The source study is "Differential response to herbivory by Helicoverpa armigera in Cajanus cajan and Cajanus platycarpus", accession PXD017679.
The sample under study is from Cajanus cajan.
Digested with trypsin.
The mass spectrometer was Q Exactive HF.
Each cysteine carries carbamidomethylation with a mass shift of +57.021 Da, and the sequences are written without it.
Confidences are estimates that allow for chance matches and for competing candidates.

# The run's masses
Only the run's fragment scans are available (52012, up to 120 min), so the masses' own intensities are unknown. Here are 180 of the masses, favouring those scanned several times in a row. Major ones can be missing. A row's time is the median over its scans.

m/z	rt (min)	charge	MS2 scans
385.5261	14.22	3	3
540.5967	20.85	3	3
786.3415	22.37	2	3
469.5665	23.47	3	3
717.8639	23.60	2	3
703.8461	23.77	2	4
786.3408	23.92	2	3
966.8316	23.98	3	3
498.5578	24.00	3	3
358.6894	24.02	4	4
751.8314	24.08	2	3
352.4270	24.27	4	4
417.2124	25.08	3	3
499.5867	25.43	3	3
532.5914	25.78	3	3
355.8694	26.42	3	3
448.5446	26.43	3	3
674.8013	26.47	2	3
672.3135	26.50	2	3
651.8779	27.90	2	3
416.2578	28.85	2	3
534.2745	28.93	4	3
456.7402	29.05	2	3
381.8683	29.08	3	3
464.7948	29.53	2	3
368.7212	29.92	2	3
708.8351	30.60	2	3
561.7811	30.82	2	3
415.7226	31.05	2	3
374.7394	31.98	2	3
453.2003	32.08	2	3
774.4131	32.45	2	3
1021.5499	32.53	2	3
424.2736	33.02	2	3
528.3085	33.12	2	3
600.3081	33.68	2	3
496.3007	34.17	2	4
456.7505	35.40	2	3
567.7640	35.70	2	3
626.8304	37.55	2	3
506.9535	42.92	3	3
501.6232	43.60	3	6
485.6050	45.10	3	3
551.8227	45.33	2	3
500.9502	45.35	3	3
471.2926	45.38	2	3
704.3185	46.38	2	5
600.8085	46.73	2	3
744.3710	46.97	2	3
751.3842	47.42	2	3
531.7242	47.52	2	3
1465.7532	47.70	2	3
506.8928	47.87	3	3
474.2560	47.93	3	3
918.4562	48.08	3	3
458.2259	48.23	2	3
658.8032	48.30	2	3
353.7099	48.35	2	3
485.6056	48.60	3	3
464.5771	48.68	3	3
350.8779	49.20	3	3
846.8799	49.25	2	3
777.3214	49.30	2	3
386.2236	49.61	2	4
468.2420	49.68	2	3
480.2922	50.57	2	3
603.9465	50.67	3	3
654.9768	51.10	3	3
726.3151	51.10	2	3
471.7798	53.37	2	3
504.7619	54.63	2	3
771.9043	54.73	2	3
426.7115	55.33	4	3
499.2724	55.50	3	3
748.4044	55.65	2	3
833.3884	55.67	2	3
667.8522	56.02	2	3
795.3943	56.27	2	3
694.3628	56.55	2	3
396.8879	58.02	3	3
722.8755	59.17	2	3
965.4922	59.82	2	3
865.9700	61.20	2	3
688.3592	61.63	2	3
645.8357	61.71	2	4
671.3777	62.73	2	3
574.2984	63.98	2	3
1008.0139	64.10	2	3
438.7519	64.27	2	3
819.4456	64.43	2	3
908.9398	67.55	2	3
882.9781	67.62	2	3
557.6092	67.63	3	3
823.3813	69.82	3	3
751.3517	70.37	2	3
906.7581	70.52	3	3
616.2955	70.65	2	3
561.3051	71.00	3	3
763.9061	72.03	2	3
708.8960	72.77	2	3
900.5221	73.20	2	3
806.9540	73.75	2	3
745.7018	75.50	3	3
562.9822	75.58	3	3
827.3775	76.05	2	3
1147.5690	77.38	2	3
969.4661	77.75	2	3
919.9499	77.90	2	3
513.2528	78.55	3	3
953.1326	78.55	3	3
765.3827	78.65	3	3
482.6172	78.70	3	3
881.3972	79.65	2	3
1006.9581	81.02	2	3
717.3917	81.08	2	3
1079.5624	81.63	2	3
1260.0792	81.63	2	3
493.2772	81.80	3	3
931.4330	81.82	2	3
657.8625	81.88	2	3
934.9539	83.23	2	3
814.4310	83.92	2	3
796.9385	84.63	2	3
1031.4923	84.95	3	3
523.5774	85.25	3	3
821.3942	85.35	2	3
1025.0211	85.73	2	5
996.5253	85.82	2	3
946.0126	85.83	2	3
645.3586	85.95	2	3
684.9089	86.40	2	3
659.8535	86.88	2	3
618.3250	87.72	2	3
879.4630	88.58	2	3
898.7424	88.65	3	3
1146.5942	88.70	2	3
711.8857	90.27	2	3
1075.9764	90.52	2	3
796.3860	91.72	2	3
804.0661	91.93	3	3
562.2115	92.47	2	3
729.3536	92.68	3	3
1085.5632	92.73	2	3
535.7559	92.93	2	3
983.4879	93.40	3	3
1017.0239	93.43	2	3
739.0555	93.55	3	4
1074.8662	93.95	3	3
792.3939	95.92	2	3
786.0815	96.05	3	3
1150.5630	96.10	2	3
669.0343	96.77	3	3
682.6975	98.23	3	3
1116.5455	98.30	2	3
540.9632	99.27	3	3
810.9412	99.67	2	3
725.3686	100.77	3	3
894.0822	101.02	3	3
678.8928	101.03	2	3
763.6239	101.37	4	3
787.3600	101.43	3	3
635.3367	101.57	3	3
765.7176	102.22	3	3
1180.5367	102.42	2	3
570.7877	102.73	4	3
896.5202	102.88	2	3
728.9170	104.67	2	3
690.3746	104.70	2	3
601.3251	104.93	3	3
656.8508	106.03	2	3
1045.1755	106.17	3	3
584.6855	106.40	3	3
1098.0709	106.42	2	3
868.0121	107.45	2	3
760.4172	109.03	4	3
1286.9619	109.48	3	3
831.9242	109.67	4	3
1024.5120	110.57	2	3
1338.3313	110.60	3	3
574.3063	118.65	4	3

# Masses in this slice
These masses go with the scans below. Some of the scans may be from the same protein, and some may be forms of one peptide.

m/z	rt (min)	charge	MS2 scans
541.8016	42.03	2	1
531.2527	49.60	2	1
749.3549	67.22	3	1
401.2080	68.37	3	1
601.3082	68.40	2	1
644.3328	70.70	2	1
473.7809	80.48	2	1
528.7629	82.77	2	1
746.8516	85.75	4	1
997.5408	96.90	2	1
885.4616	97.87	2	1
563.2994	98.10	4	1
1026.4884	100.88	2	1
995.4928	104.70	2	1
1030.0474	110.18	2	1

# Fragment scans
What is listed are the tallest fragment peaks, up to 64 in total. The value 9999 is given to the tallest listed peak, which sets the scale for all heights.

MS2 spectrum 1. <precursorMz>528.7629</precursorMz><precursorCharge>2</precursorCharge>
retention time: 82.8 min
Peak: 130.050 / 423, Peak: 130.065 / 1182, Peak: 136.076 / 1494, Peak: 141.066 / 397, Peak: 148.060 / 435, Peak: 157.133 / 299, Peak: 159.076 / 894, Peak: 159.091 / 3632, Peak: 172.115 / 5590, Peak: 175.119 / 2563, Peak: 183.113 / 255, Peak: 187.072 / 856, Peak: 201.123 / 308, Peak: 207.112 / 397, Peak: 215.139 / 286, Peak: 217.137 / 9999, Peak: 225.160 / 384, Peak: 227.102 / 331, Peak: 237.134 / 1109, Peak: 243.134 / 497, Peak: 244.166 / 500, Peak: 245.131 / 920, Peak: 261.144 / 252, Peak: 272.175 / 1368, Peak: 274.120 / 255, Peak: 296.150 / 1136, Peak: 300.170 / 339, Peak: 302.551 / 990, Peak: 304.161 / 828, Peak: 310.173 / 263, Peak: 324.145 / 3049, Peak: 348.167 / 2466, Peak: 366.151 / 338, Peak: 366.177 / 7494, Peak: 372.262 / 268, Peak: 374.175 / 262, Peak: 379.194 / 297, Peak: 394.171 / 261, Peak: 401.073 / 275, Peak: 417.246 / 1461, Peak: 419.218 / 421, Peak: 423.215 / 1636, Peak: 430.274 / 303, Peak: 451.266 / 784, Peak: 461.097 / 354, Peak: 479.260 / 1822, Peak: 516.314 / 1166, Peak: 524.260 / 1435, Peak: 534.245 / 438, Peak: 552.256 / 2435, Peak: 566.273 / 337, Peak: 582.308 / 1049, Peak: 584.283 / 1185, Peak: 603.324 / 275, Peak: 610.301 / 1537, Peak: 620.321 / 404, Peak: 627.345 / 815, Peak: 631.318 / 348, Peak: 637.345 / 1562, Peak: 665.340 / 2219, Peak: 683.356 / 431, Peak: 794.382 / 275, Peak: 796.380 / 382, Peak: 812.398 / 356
Peak annotations: [(148.060, "y1"), (261.144, "y2"), (584.283, "y4"), (683.356, "y5"), (812.398, "y6"), (245.131, "b2"), (374.175, "b3"), (610.301, "b5"), (796.380, "b6"), (130.050, "y1-H2O"), (243.134, "y2-H2O"), (566.273, "y4-H2O"), (665.340, "y5-H2O"), (794.382, "y6-H2O"), (217.137, "a2"), (582.308, "a5"), (348.167, "internal EVH-H2O"), (366.177, "internal EVH"), (423.215, "internal VHW"), (479.260, "internal LEVH"), (552.256, "internal EVHW"), (159.091, "Imm-W")]
Peptide: MLEVHWIE
Probability: 99%

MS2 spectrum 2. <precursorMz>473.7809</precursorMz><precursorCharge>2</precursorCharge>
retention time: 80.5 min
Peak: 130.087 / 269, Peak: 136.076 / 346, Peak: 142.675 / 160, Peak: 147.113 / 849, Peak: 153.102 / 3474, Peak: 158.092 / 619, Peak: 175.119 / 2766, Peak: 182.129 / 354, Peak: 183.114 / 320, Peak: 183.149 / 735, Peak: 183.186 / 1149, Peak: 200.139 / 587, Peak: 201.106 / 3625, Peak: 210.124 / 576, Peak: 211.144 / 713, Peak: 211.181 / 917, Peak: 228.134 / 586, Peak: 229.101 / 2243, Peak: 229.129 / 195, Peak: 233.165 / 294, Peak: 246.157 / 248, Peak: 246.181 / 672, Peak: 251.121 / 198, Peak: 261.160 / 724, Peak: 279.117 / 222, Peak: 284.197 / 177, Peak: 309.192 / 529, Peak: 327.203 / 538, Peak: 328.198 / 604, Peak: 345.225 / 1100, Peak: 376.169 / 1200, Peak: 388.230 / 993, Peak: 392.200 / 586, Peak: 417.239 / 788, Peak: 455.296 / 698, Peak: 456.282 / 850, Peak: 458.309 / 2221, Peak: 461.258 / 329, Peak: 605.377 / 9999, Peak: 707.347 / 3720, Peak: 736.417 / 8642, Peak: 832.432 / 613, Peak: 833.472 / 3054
Peak annotations: [(175.119, "y1"), (246.157, "y2"), (345.225, "y3"), (458.309, "y4"), (605.377, "y5"), (736.417, "y6"), (833.472, "y7"), (417.239, "y7++"), (211.144, "b2"), (158.092, "y1-NH3"), (229.129, "y2-NH3"), (328.198, "y3-NH3"), (183.149, "a2"), (201.106, "internal PM-CO"), (229.101, "internal PM"), (233.165, "internal FI-CO"), (251.121, "internal MF-CO"), (261.160, "internal FI"), (279.117, "internal MF"), (284.197, "internal IVA"), (376.169, "internal PMF"), (392.200, "internal MFI")]
Peptide: IPMFIVAR
Probability: 99%

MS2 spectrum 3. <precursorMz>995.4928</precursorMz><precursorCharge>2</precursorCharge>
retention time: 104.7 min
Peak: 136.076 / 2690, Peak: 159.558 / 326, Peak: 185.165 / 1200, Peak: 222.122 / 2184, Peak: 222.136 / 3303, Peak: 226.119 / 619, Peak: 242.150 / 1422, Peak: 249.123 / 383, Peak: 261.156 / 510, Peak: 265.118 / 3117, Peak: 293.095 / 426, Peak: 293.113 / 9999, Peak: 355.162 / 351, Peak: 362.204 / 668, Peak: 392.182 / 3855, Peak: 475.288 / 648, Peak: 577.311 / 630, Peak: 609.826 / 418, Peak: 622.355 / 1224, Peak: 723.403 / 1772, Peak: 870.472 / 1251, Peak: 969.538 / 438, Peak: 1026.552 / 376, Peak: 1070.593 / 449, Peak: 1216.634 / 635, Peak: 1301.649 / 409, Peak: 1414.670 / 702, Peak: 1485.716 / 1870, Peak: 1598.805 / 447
Peak annotations: [(261.156, "y2"), (362.204, "y3"), (475.288, "y4"), (622.355, "y5"), (723.403, "y6"), (870.472, "y7"), (969.538, "y8"), (1070.593, "y9"), (1414.670, "y12"), (1485.716, "y13"), (1598.805, "y14"), (293.113, "b2"), (392.182, "b3"), (265.118, "a2"), (249.123, "internal FT"), (136.076, "Imm-Y")]
Peptide: YEVIANDDTVFTFLTNK
Probability: 99%

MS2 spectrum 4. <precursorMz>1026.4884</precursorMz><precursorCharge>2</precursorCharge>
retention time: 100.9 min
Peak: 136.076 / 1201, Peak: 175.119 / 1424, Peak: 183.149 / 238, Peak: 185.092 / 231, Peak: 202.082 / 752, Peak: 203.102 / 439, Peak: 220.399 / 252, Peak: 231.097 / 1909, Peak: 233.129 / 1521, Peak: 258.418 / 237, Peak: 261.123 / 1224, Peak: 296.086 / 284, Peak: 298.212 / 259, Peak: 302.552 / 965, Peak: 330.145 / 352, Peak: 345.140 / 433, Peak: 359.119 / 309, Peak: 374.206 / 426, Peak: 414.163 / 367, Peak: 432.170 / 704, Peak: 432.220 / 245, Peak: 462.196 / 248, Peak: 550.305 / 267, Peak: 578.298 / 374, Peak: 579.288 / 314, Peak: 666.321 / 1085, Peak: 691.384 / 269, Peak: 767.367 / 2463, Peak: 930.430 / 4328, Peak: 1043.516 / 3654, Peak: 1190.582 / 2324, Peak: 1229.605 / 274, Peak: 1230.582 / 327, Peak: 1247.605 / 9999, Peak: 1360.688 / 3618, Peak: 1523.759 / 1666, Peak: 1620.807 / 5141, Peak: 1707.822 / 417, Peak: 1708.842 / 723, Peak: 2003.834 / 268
Peak annotations: [(175.119, "y1"), (432.220, "y3"), (579.288, "y4"), (666.321, "y5"), (767.367, "y6"), (930.430, "y7"), (1043.516, "y8"), (1190.582, "y9"), (1247.605, "y10"), (1360.688, "y11"), (1523.759, "y12"), (1620.807, "y13"), (1707.822, "y14"), (231.097, "b2"), (345.140, "b3"), (432.170, "b4"), (1229.605, "y10-H2O"), (1230.582, "y10-NH3"), (414.163, "b4-H2O"), (203.102, "a2"), (185.092, "internal SP"), (202.082, "internal NS"), (233.129, "internal PY-CO"), (261.123, "internal PY"), (374.206, "internal PYL"), (462.196, "internal NSPY"), (578.298, "internal PYLGF"), (691.384, "internal PYLGFI"), (136.076, "Imm-Y")]
Peptide: TENSPYLGFIYTSFQER
Probability: 99%

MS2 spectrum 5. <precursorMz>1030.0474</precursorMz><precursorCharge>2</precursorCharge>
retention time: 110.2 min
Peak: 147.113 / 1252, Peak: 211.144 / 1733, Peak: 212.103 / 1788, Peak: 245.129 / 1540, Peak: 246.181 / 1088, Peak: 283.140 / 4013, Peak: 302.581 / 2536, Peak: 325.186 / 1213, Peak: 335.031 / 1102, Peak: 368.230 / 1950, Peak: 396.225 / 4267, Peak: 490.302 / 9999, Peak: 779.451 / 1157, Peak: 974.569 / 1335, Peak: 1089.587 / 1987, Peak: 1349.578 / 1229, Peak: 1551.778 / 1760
Peak annotations: [(147.113, "y1"), (246.181, "y2"), (490.302, "y4"), (974.569, "y9"), (1089.587, "y10"), (211.144, "b2"), (325.186, "b3"), (396.225, "b4"), (1551.778, "b15-H2O"), (368.230, "a4"), (212.103, "internal PN"), (245.129, "internal PF"), (283.140, "internal PNA")]
Peptide: LPNALEGFQN(deam)GNSLLPFVK
Probability: 90%

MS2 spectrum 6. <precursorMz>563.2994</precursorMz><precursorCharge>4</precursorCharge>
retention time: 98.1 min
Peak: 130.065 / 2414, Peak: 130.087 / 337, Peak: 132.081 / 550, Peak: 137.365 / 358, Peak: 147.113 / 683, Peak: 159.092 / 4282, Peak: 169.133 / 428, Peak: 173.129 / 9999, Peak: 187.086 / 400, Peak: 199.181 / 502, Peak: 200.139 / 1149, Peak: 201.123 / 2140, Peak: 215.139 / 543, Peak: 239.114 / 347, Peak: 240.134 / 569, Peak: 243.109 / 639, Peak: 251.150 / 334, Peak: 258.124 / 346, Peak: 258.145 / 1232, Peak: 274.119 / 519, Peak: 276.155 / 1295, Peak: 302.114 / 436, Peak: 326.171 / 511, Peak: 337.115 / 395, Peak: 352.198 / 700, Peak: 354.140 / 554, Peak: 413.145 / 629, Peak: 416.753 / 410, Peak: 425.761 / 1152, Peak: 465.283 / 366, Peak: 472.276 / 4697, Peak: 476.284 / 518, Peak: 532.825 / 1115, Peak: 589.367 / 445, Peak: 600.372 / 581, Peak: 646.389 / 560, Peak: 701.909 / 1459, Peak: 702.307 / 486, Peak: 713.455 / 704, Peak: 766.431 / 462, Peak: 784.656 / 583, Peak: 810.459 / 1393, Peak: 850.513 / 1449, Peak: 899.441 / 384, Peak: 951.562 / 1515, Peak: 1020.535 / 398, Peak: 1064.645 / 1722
Peak annotations: [(147.113, "y1"), (276.155, "y2"), (472.276, "y4"), (600.372, "y5"), (713.455, "y6"), (850.513, "y7"), (425.761, "y7++"), (951.562, "y8"), (476.284, "y8++"), (1064.645, "y9"), (532.825, "y9++"), (589.367, "y10++"), (646.389, "y11++"), (810.459, "y14++"), (201.123, "b2"), (702.307, "b6"), (130.087, "y1-NH3"), (258.145, "y2-H2O"), (416.753, "y7-H2O++"), (701.909, "y12-NH3++"), (766.431, "y13-NH3++"), (173.129, "a2"), (215.139, "internal LT"), (239.114, "internal TH"), (243.109, "internal QN"), (251.150, "internal HL"), (258.124, "internal WA"), (274.119, "internal DW-CO"), (302.114, "internal DW"), (326.171, "internal PVE"), (352.198, "internal LTH"), (465.283, "internal ILTH"), (159.092, "Imm-W")]
Peptide: SLEDWAEQNILTHLKPVEK
Probability: 99%

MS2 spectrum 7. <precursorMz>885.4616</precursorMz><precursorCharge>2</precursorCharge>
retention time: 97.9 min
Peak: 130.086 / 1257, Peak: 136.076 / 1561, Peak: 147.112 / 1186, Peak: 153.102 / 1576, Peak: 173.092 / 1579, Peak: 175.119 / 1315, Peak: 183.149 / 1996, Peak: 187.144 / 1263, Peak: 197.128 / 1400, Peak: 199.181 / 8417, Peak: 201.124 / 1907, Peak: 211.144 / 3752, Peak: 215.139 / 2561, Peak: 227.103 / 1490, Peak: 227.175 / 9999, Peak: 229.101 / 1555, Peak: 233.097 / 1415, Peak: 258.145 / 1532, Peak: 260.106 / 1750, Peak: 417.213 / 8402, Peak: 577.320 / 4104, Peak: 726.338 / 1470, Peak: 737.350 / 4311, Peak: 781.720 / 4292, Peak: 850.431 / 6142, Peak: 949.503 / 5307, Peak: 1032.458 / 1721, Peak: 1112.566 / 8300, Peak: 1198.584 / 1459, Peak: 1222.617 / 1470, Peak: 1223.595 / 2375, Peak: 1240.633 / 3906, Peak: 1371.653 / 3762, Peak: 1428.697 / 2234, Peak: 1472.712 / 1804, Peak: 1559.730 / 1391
Peak annotations: [(147.112, "y1"), (577.320, "y5"), (737.350, "y6"), (850.431, "y7"), (949.503, "y8"), (1112.566, "y9"), (1240.633, "y10"), (1371.653, "y11"), (1472.712, "y12"), (227.175, "b2"), (130.086, "y1-NH3"), (258.145, "y2-H2O"), (1222.617, "y10-H2O"), (1223.595, "y10-NH3"), (199.181, "a2"), (173.092, "internal AT"), (201.124, "internal SL"), (233.097, "internal TM"), (260.106, "internal MQ"), (417.213, "internal LATM"), (136.076, "Imm-Y")]
Peptide: LLATMQYVLCTSLEK
Probability: 99%

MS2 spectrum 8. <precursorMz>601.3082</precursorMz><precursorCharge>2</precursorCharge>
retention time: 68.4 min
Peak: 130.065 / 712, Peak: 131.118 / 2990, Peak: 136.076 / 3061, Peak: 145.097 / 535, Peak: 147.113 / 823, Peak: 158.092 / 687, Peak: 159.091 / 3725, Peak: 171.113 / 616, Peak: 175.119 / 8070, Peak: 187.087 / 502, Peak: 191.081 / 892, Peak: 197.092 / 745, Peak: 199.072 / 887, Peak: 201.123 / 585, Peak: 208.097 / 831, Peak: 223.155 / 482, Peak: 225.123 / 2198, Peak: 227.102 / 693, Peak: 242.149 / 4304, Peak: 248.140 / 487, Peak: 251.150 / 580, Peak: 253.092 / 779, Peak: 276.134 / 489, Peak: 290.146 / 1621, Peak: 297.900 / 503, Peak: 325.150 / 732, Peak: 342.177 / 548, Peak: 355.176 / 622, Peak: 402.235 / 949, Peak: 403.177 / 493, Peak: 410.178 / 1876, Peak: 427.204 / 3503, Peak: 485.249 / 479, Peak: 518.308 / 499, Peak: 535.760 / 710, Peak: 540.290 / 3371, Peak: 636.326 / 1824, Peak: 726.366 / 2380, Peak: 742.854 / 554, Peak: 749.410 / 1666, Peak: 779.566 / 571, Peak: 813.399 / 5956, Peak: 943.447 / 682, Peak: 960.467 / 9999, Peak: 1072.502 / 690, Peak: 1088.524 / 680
Peak annotations: [(175.119, "y1"), (290.146, "y2"), (427.204, "y3"), (540.290, "y4"), (726.366, "y5"), (813.399, "y6"), (960.467, "y7"), (1088.524, "y8"), (242.149, "b2"), (158.092, "y1-NH3"), (410.178, "y3-NH3"), (355.176, "y5-NH3++"), (943.447, "y7-NH3"), (535.760, "y8-H2O++"), (225.123, "b2-NH3"), (223.155, "internal IH-CO"), (248.140, "internal QF-CO"), (251.150, "internal IH"), (253.092, "internal HD"), (276.134, "internal QF"), (159.091, "Imm-W")]
Peptide: IQFSWIHDR
Probability: 99%

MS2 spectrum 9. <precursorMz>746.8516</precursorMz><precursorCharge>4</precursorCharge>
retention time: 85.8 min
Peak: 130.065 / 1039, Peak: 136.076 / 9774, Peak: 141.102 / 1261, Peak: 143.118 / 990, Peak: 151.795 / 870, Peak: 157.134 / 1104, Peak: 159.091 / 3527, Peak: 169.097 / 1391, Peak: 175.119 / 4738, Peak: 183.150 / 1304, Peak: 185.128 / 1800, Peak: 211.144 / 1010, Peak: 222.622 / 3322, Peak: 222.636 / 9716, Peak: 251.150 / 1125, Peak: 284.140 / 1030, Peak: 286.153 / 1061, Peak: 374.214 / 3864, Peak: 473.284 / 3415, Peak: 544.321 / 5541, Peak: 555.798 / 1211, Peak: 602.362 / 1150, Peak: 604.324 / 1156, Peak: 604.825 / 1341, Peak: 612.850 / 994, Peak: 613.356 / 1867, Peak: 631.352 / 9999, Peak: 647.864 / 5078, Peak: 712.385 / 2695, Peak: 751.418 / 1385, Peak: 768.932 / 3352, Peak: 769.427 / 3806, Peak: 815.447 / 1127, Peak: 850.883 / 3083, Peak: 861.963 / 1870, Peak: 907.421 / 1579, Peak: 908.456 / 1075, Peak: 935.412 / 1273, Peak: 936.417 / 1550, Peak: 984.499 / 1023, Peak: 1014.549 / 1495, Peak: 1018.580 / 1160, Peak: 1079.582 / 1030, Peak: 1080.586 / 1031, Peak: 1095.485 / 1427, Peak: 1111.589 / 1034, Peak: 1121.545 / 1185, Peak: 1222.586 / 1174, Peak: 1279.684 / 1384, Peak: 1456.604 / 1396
Peak annotations: [(175.119, "y1"), (374.214, "y3"), (473.284, "y4"), (544.321, "y5"), (631.352, "y6"), (908.456, "y8"), (185.128, "b2"), (850.883, "b15++"), (907.421, "b16++"), (1095.485, "b19++"), (286.153, "y2-NH3"), (157.134, "a2"), (141.102, "internal PA-CO"), (169.097, "internal PA"), (251.150, "internal HL"), (136.076, "Imm-Y")]
Peptide: IAMPAHLMYDGRDDNLFDNYSAVAQR selected as M+1
Probability: 90%

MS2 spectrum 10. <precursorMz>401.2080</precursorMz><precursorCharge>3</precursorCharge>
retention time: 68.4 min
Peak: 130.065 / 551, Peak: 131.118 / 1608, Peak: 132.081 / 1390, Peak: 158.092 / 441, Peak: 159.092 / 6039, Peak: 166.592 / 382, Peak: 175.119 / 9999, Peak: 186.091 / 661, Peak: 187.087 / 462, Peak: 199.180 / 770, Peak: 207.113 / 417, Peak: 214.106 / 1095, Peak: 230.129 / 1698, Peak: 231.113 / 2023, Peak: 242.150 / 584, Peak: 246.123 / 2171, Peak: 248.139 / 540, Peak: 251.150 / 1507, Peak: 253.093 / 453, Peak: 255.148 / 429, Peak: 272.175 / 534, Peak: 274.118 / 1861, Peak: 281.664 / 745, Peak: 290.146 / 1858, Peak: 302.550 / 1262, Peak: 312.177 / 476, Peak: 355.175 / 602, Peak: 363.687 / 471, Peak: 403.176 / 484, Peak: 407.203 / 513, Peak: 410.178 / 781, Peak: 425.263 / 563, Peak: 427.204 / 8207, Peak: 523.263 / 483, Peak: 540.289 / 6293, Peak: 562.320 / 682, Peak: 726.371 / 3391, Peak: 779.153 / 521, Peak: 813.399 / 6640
The same neutral mass as scan 8, at another charge and at about the same time. The peaks in common include scan 8's b2, y1, y2, y3, y4, y5 and y6.
Peak annotations: [(175.119, "y1"), (290.146, "y2"), (427.204, "y3"), (214.106, "y3++"), (540.289, "y4"), (726.371, "y5"), (363.687, "y5++"), (813.399, "y6"), (407.203, "y6++"), (242.150, "b2"), (158.092, "y1-NH3"), (410.178, "y3-NH3"), (523.263, "y4-NH3"), (355.175, "y5-NH3++"), (246.123, "internal SW-CO"), (251.150, "internal IH"), (253.093, "internal HD"), (274.118, "internal SW"), (159.092, "Imm-W")]
Peptide: IQFSWIHDR
Probability: 99%

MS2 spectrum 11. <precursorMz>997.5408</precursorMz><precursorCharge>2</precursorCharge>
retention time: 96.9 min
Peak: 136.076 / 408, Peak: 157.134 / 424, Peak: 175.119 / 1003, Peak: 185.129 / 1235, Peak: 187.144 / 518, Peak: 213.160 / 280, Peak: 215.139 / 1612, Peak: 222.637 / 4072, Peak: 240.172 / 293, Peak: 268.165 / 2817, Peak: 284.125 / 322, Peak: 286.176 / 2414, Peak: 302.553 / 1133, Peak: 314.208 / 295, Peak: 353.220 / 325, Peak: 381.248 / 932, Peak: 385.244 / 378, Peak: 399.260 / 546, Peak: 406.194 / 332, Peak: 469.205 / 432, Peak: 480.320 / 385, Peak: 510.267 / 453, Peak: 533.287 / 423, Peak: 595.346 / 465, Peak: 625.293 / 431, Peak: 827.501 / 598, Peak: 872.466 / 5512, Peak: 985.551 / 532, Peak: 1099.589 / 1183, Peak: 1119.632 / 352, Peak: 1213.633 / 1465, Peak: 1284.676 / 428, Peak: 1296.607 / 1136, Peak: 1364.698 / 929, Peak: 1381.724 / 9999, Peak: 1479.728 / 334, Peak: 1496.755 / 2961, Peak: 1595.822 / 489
Peak annotations: [(175.119, "y1"), (533.287, "y4"), (872.466, "y7"), (985.551, "y8"), (1099.589, "y9"), (1213.633, "y10"), (1284.676, "y11"), (1381.724, "y12"), (1496.755, "y13"), (1595.822, "y14"), (185.129, "b2"), (286.176, "b3"), (399.260, "b4"), (1364.698, "y12-NH3"), (1479.728, "y13-NH3"), (268.165, "b3-H2O"), (381.248, "b4-H2O"), (480.320, "b5-H2O"), (595.346, "b6-H2O"), (157.134, "a2"), (187.144, "internal TL-CO"), (213.160, "internal LV"), (215.139, "internal TL"), (284.125, "internal DPA"), (314.208, "internal TLV"), (385.244, "internal ATLV"), (510.267, "internal PANNL")]
Peptide: LATLVDPANNLPLECVVR
Probability: 99%

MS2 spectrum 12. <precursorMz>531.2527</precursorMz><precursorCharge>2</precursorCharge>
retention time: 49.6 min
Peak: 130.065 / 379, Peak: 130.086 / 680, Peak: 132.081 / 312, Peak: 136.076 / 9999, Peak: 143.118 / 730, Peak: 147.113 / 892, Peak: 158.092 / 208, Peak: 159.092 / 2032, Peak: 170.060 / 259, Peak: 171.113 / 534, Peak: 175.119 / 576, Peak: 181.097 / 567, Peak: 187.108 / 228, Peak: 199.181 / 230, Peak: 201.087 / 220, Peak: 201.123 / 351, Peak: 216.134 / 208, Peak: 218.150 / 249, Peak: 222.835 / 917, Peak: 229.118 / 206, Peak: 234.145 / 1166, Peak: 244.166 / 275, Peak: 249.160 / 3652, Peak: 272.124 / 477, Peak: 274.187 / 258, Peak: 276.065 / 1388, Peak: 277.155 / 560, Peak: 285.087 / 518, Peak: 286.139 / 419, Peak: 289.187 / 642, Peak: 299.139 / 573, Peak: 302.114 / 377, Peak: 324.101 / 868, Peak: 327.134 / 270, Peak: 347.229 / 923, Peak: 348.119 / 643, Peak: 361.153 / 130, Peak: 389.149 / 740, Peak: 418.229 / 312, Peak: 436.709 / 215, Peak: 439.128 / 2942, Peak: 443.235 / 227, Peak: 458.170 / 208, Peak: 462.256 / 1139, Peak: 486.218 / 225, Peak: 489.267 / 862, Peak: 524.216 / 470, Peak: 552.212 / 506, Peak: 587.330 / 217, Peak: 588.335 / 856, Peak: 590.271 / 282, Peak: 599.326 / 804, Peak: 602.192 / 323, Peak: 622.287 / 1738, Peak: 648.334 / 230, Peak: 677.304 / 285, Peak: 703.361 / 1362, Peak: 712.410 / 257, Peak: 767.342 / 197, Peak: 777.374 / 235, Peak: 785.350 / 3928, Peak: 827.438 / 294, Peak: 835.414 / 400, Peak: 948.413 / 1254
Peak annotations: [(147.113, "y1"), (234.145, "y2"), (347.229, "y3"), (462.256, "y4"), (622.287, "y5"), (785.350, "y6"), (948.413, "y7"), (277.155, "b2"), (130.086, "y1-NH3"), (216.134, "y2-H2O"), (767.342, "y6-H2O"), (249.160, "a2"), (201.123, "internal LS"), (229.118, "internal DL"), (276.065, "internal CD"), (299.139, "internal YY-CO"), (324.101, "internal YC"), (327.134, "internal YY"), (389.149, "internal CDL"), (439.128, "internal YCD"), (552.212, "internal YCDL"), (602.192, "internal YYCD"), (136.076, "Imm-Y")]
Peptide: LYYCDLSK
Probability: 99%

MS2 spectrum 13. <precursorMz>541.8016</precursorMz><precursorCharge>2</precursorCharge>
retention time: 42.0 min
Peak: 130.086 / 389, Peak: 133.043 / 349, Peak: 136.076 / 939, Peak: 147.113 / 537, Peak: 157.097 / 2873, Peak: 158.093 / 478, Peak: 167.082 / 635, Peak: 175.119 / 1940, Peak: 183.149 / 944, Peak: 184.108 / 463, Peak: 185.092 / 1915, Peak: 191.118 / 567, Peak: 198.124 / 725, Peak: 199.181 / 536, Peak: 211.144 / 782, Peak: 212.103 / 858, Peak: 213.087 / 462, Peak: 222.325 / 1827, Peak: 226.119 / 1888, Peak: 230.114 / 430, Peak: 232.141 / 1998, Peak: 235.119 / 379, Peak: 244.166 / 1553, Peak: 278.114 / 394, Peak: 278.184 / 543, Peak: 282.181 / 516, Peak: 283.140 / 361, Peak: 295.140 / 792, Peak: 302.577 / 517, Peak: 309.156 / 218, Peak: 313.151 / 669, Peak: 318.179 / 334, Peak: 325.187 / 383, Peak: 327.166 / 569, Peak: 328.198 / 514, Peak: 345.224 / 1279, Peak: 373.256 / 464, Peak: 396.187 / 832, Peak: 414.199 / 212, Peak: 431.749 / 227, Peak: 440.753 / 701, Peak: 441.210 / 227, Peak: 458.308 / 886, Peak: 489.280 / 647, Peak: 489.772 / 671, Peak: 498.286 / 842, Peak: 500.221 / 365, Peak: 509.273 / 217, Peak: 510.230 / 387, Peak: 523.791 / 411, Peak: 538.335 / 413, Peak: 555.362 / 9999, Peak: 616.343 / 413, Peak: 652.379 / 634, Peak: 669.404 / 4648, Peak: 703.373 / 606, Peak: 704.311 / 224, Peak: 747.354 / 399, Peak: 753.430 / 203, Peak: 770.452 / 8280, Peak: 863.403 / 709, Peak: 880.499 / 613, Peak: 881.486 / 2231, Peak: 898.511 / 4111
Peak annotations: [(175.119, "y1"), (232.141, "y2"), (345.224, "y3"), (458.308, "y4"), (555.362, "y5"), (278.184, "y5++"), (669.404, "y6"), (770.452, "y7"), (898.511, "y8"), (498.286, "y9++"), (185.092, "b2"), (313.151, "b3"), (414.199, "b4"), (158.093, "y1-NH3"), (328.198, "y3-NH3"), (538.335, "y5-NH3"), (652.379, "y6-NH3"), (753.430, "y7-NH3"), (880.499, "y8-H2O"), (881.486, "y8-NH3"), (440.753, "y8-H2O++"), (489.280, "y9-H2O++"), (489.772, "y9-NH3++"), (167.082, "b2-H2O"), (295.140, "b3-H2O"), (396.187, "b4-H2O"), (510.230, "b5-H2O"), (157.097, "a2"), (183.149, "internal PI-CO"), (184.108, "internal NP-CO"), (198.124, "internal PQ-CO"), (211.144, "internal PI"), (212.103, "internal NP"), (226.119, "internal PQ"), (230.114, "internal QT"), (309.156, "internal PQT-H2O"), (325.187, "internal NPI"), (327.166, "internal PQT"), (441.210, "internal PQTN")]
Peptide: SPQTNPIIGR
Probability: 99%

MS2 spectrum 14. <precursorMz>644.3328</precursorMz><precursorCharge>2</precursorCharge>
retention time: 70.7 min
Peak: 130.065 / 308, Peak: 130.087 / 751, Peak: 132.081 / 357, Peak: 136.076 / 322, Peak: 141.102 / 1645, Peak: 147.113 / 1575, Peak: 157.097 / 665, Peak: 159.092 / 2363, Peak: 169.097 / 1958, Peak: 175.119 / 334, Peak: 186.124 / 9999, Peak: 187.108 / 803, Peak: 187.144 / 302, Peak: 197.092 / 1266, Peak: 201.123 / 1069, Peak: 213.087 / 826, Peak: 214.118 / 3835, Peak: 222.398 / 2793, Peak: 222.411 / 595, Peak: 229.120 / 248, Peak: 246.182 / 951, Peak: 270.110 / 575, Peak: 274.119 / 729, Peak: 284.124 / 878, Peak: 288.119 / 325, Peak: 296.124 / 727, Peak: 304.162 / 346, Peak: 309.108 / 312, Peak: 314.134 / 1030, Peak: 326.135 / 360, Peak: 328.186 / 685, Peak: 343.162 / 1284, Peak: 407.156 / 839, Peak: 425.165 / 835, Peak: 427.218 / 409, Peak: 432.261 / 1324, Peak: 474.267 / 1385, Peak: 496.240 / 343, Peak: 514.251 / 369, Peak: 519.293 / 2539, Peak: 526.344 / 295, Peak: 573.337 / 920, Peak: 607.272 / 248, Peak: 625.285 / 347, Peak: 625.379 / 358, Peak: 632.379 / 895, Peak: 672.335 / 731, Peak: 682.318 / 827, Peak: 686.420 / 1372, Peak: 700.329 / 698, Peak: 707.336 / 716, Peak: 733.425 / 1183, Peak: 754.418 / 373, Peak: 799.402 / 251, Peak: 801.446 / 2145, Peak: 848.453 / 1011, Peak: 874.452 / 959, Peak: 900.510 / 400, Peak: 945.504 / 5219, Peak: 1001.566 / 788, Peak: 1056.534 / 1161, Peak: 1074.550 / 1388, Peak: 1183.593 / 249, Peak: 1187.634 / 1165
Peak annotations: [(147.113, "y1"), (246.182, "y2"), (432.261, "y3"), (519.293, "y4"), (632.379, "y5"), (733.425, "y6"), (848.453, "y7"), (945.504, "y8"), (1074.550, "y9"), (214.118, "b2"), (343.162, "b3"), (130.087, "y1-NH3"), (1056.534, "y9-H2O"), (197.092, "b2-NH3"), (326.135, "b3-NH3"), (186.124, "a2"), (201.123, "internal LS"), (213.087, "internal PD"), (229.120, "internal VE"), (274.119, "internal SW"), (296.124, "internal PDT-H2O"), (314.134, "internal PDT"), (427.218, "internal PDTL"), (514.251, "internal PDTLS"), (700.329, "internal PDTLSW"), (159.092, "Imm-W")]
Peptide: NVEPDTLSWVK
Probability: 99%

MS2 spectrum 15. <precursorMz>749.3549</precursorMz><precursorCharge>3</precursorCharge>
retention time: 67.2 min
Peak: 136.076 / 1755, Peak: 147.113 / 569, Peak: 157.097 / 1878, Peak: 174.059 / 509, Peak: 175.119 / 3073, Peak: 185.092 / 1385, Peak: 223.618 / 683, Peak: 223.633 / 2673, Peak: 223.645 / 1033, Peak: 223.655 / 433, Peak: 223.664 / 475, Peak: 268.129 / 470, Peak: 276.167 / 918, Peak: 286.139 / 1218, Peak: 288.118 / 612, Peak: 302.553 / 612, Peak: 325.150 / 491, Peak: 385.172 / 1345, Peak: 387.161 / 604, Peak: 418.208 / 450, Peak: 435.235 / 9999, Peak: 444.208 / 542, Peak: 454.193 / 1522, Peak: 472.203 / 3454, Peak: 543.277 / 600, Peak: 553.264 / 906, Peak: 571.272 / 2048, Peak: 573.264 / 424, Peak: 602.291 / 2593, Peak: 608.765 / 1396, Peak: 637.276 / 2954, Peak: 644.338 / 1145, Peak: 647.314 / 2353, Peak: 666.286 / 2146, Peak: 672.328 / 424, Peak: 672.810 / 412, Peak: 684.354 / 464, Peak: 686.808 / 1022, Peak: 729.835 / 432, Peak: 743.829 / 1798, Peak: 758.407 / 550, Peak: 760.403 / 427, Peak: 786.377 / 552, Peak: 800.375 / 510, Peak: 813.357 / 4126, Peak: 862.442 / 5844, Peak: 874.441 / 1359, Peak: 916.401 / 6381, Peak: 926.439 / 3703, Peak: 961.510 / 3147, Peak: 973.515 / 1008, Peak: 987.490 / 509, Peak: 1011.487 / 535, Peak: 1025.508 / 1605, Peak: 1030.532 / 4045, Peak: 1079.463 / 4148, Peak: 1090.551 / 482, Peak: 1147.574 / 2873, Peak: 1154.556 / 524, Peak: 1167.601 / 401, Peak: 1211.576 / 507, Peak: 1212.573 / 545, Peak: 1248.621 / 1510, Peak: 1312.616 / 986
Peak annotations: [(175.119, "y1"), (435.235, "y3"), (647.314, "y5"), (760.403, "y6"), (874.441, "y7"), (973.515, "y8"), (1030.532, "y9"), (1167.601, "y10"), (387.161, "b3"), (573.264, "b5"), (672.328, "b6"), (916.401, "b8"), (1079.463, "b9"), (608.765, "b10++"), (637.276, "b11++"), (686.808, "b12++"), (743.829, "b13++"), (800.375, "b14++"), (418.208, "y3-NH3"), (644.338, "a6"), (157.097, "internal GV"), (136.076, "Imm-Y")]
Peptide: RDDSVVEDYHGVNIPDPYR
Probability: 99%

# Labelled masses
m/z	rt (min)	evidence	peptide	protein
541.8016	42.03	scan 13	SPQTNPIIGR	Prolyl endopeptidase (A0A151TCM7)
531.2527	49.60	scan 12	LYYCDLSK	Prolyl endopeptidase (A0A151TCM7)
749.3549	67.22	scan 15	RDDSVVEDYHGVNIPDPYR	Prolyl endopeptidase (A0A151TCM7)
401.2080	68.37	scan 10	IQFSWIHDR	Acyl-[acyl-carrier-protein] desaturase (A0A151QXP9)
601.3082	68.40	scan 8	IQFSWIHDR	Acyl-[acyl-carrier-protein] desaturase (A0A151QXP9)
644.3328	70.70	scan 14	NVEPDTLSWVK	Prolyl endopeptidase (A0A151TCM7)
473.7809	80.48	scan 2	IPMFIVAR	Prolyl endopeptidase (A0A151TCM7)
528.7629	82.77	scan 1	MLEVHWIE	Prolyl endopeptidase (A0A151TCM7)
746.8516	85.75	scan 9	IAMPAHLMYDGRDDNLFDNYSAVAQR selected as M+1	Acyl-[acyl-carrier-protein] desaturase (A0A151QXP9)
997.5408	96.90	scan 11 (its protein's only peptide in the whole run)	LATLVDPANNLPLECVVR	Uncharacterized protein (A0A151RY25) (rests on one peptide)
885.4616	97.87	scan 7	LLATMQYVLCTSLEK	Prolyl endopeptidase (A0A151TCM7)
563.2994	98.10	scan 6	SLEDWAEQNILTHLKPVEK	Acyl-[acyl-carrier-protein] desaturase (A0A151QXP9)
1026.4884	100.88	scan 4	TENSPYLGFIYTSFQER	Acyl-[acyl-carrier-protein] desaturase (A0A151QXP9)
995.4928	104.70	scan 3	YEVIANDDTVFTFLTNK	Prolyl endopeptidase (A0A151TCM7)
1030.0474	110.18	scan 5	LPNALEGFQN(deam)GNSLLPFVK	Prolyl endopeptidase (A0A151TCM7)

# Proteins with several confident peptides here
- Scans 1, 2, 3, 5, 7, 12, 13, 14 and 15: 9 peptides of Prolyl endopeptidase (KK1_019404, A0A151TCM7). These scans cover residues 18-36, 169-179, 270-296, 305-321, 463-470, 669-693 and 723-730 of its 730 residues.
- Scans 4, 6, 8, 9 and 10: 4 peptides of Acyl-[acyl-carrier-protein] desaturase (KK1_043936, A0A151QXP9). These scans cover residues 70-88, 209-225, 291-316 and 379-387 of its 391 residues.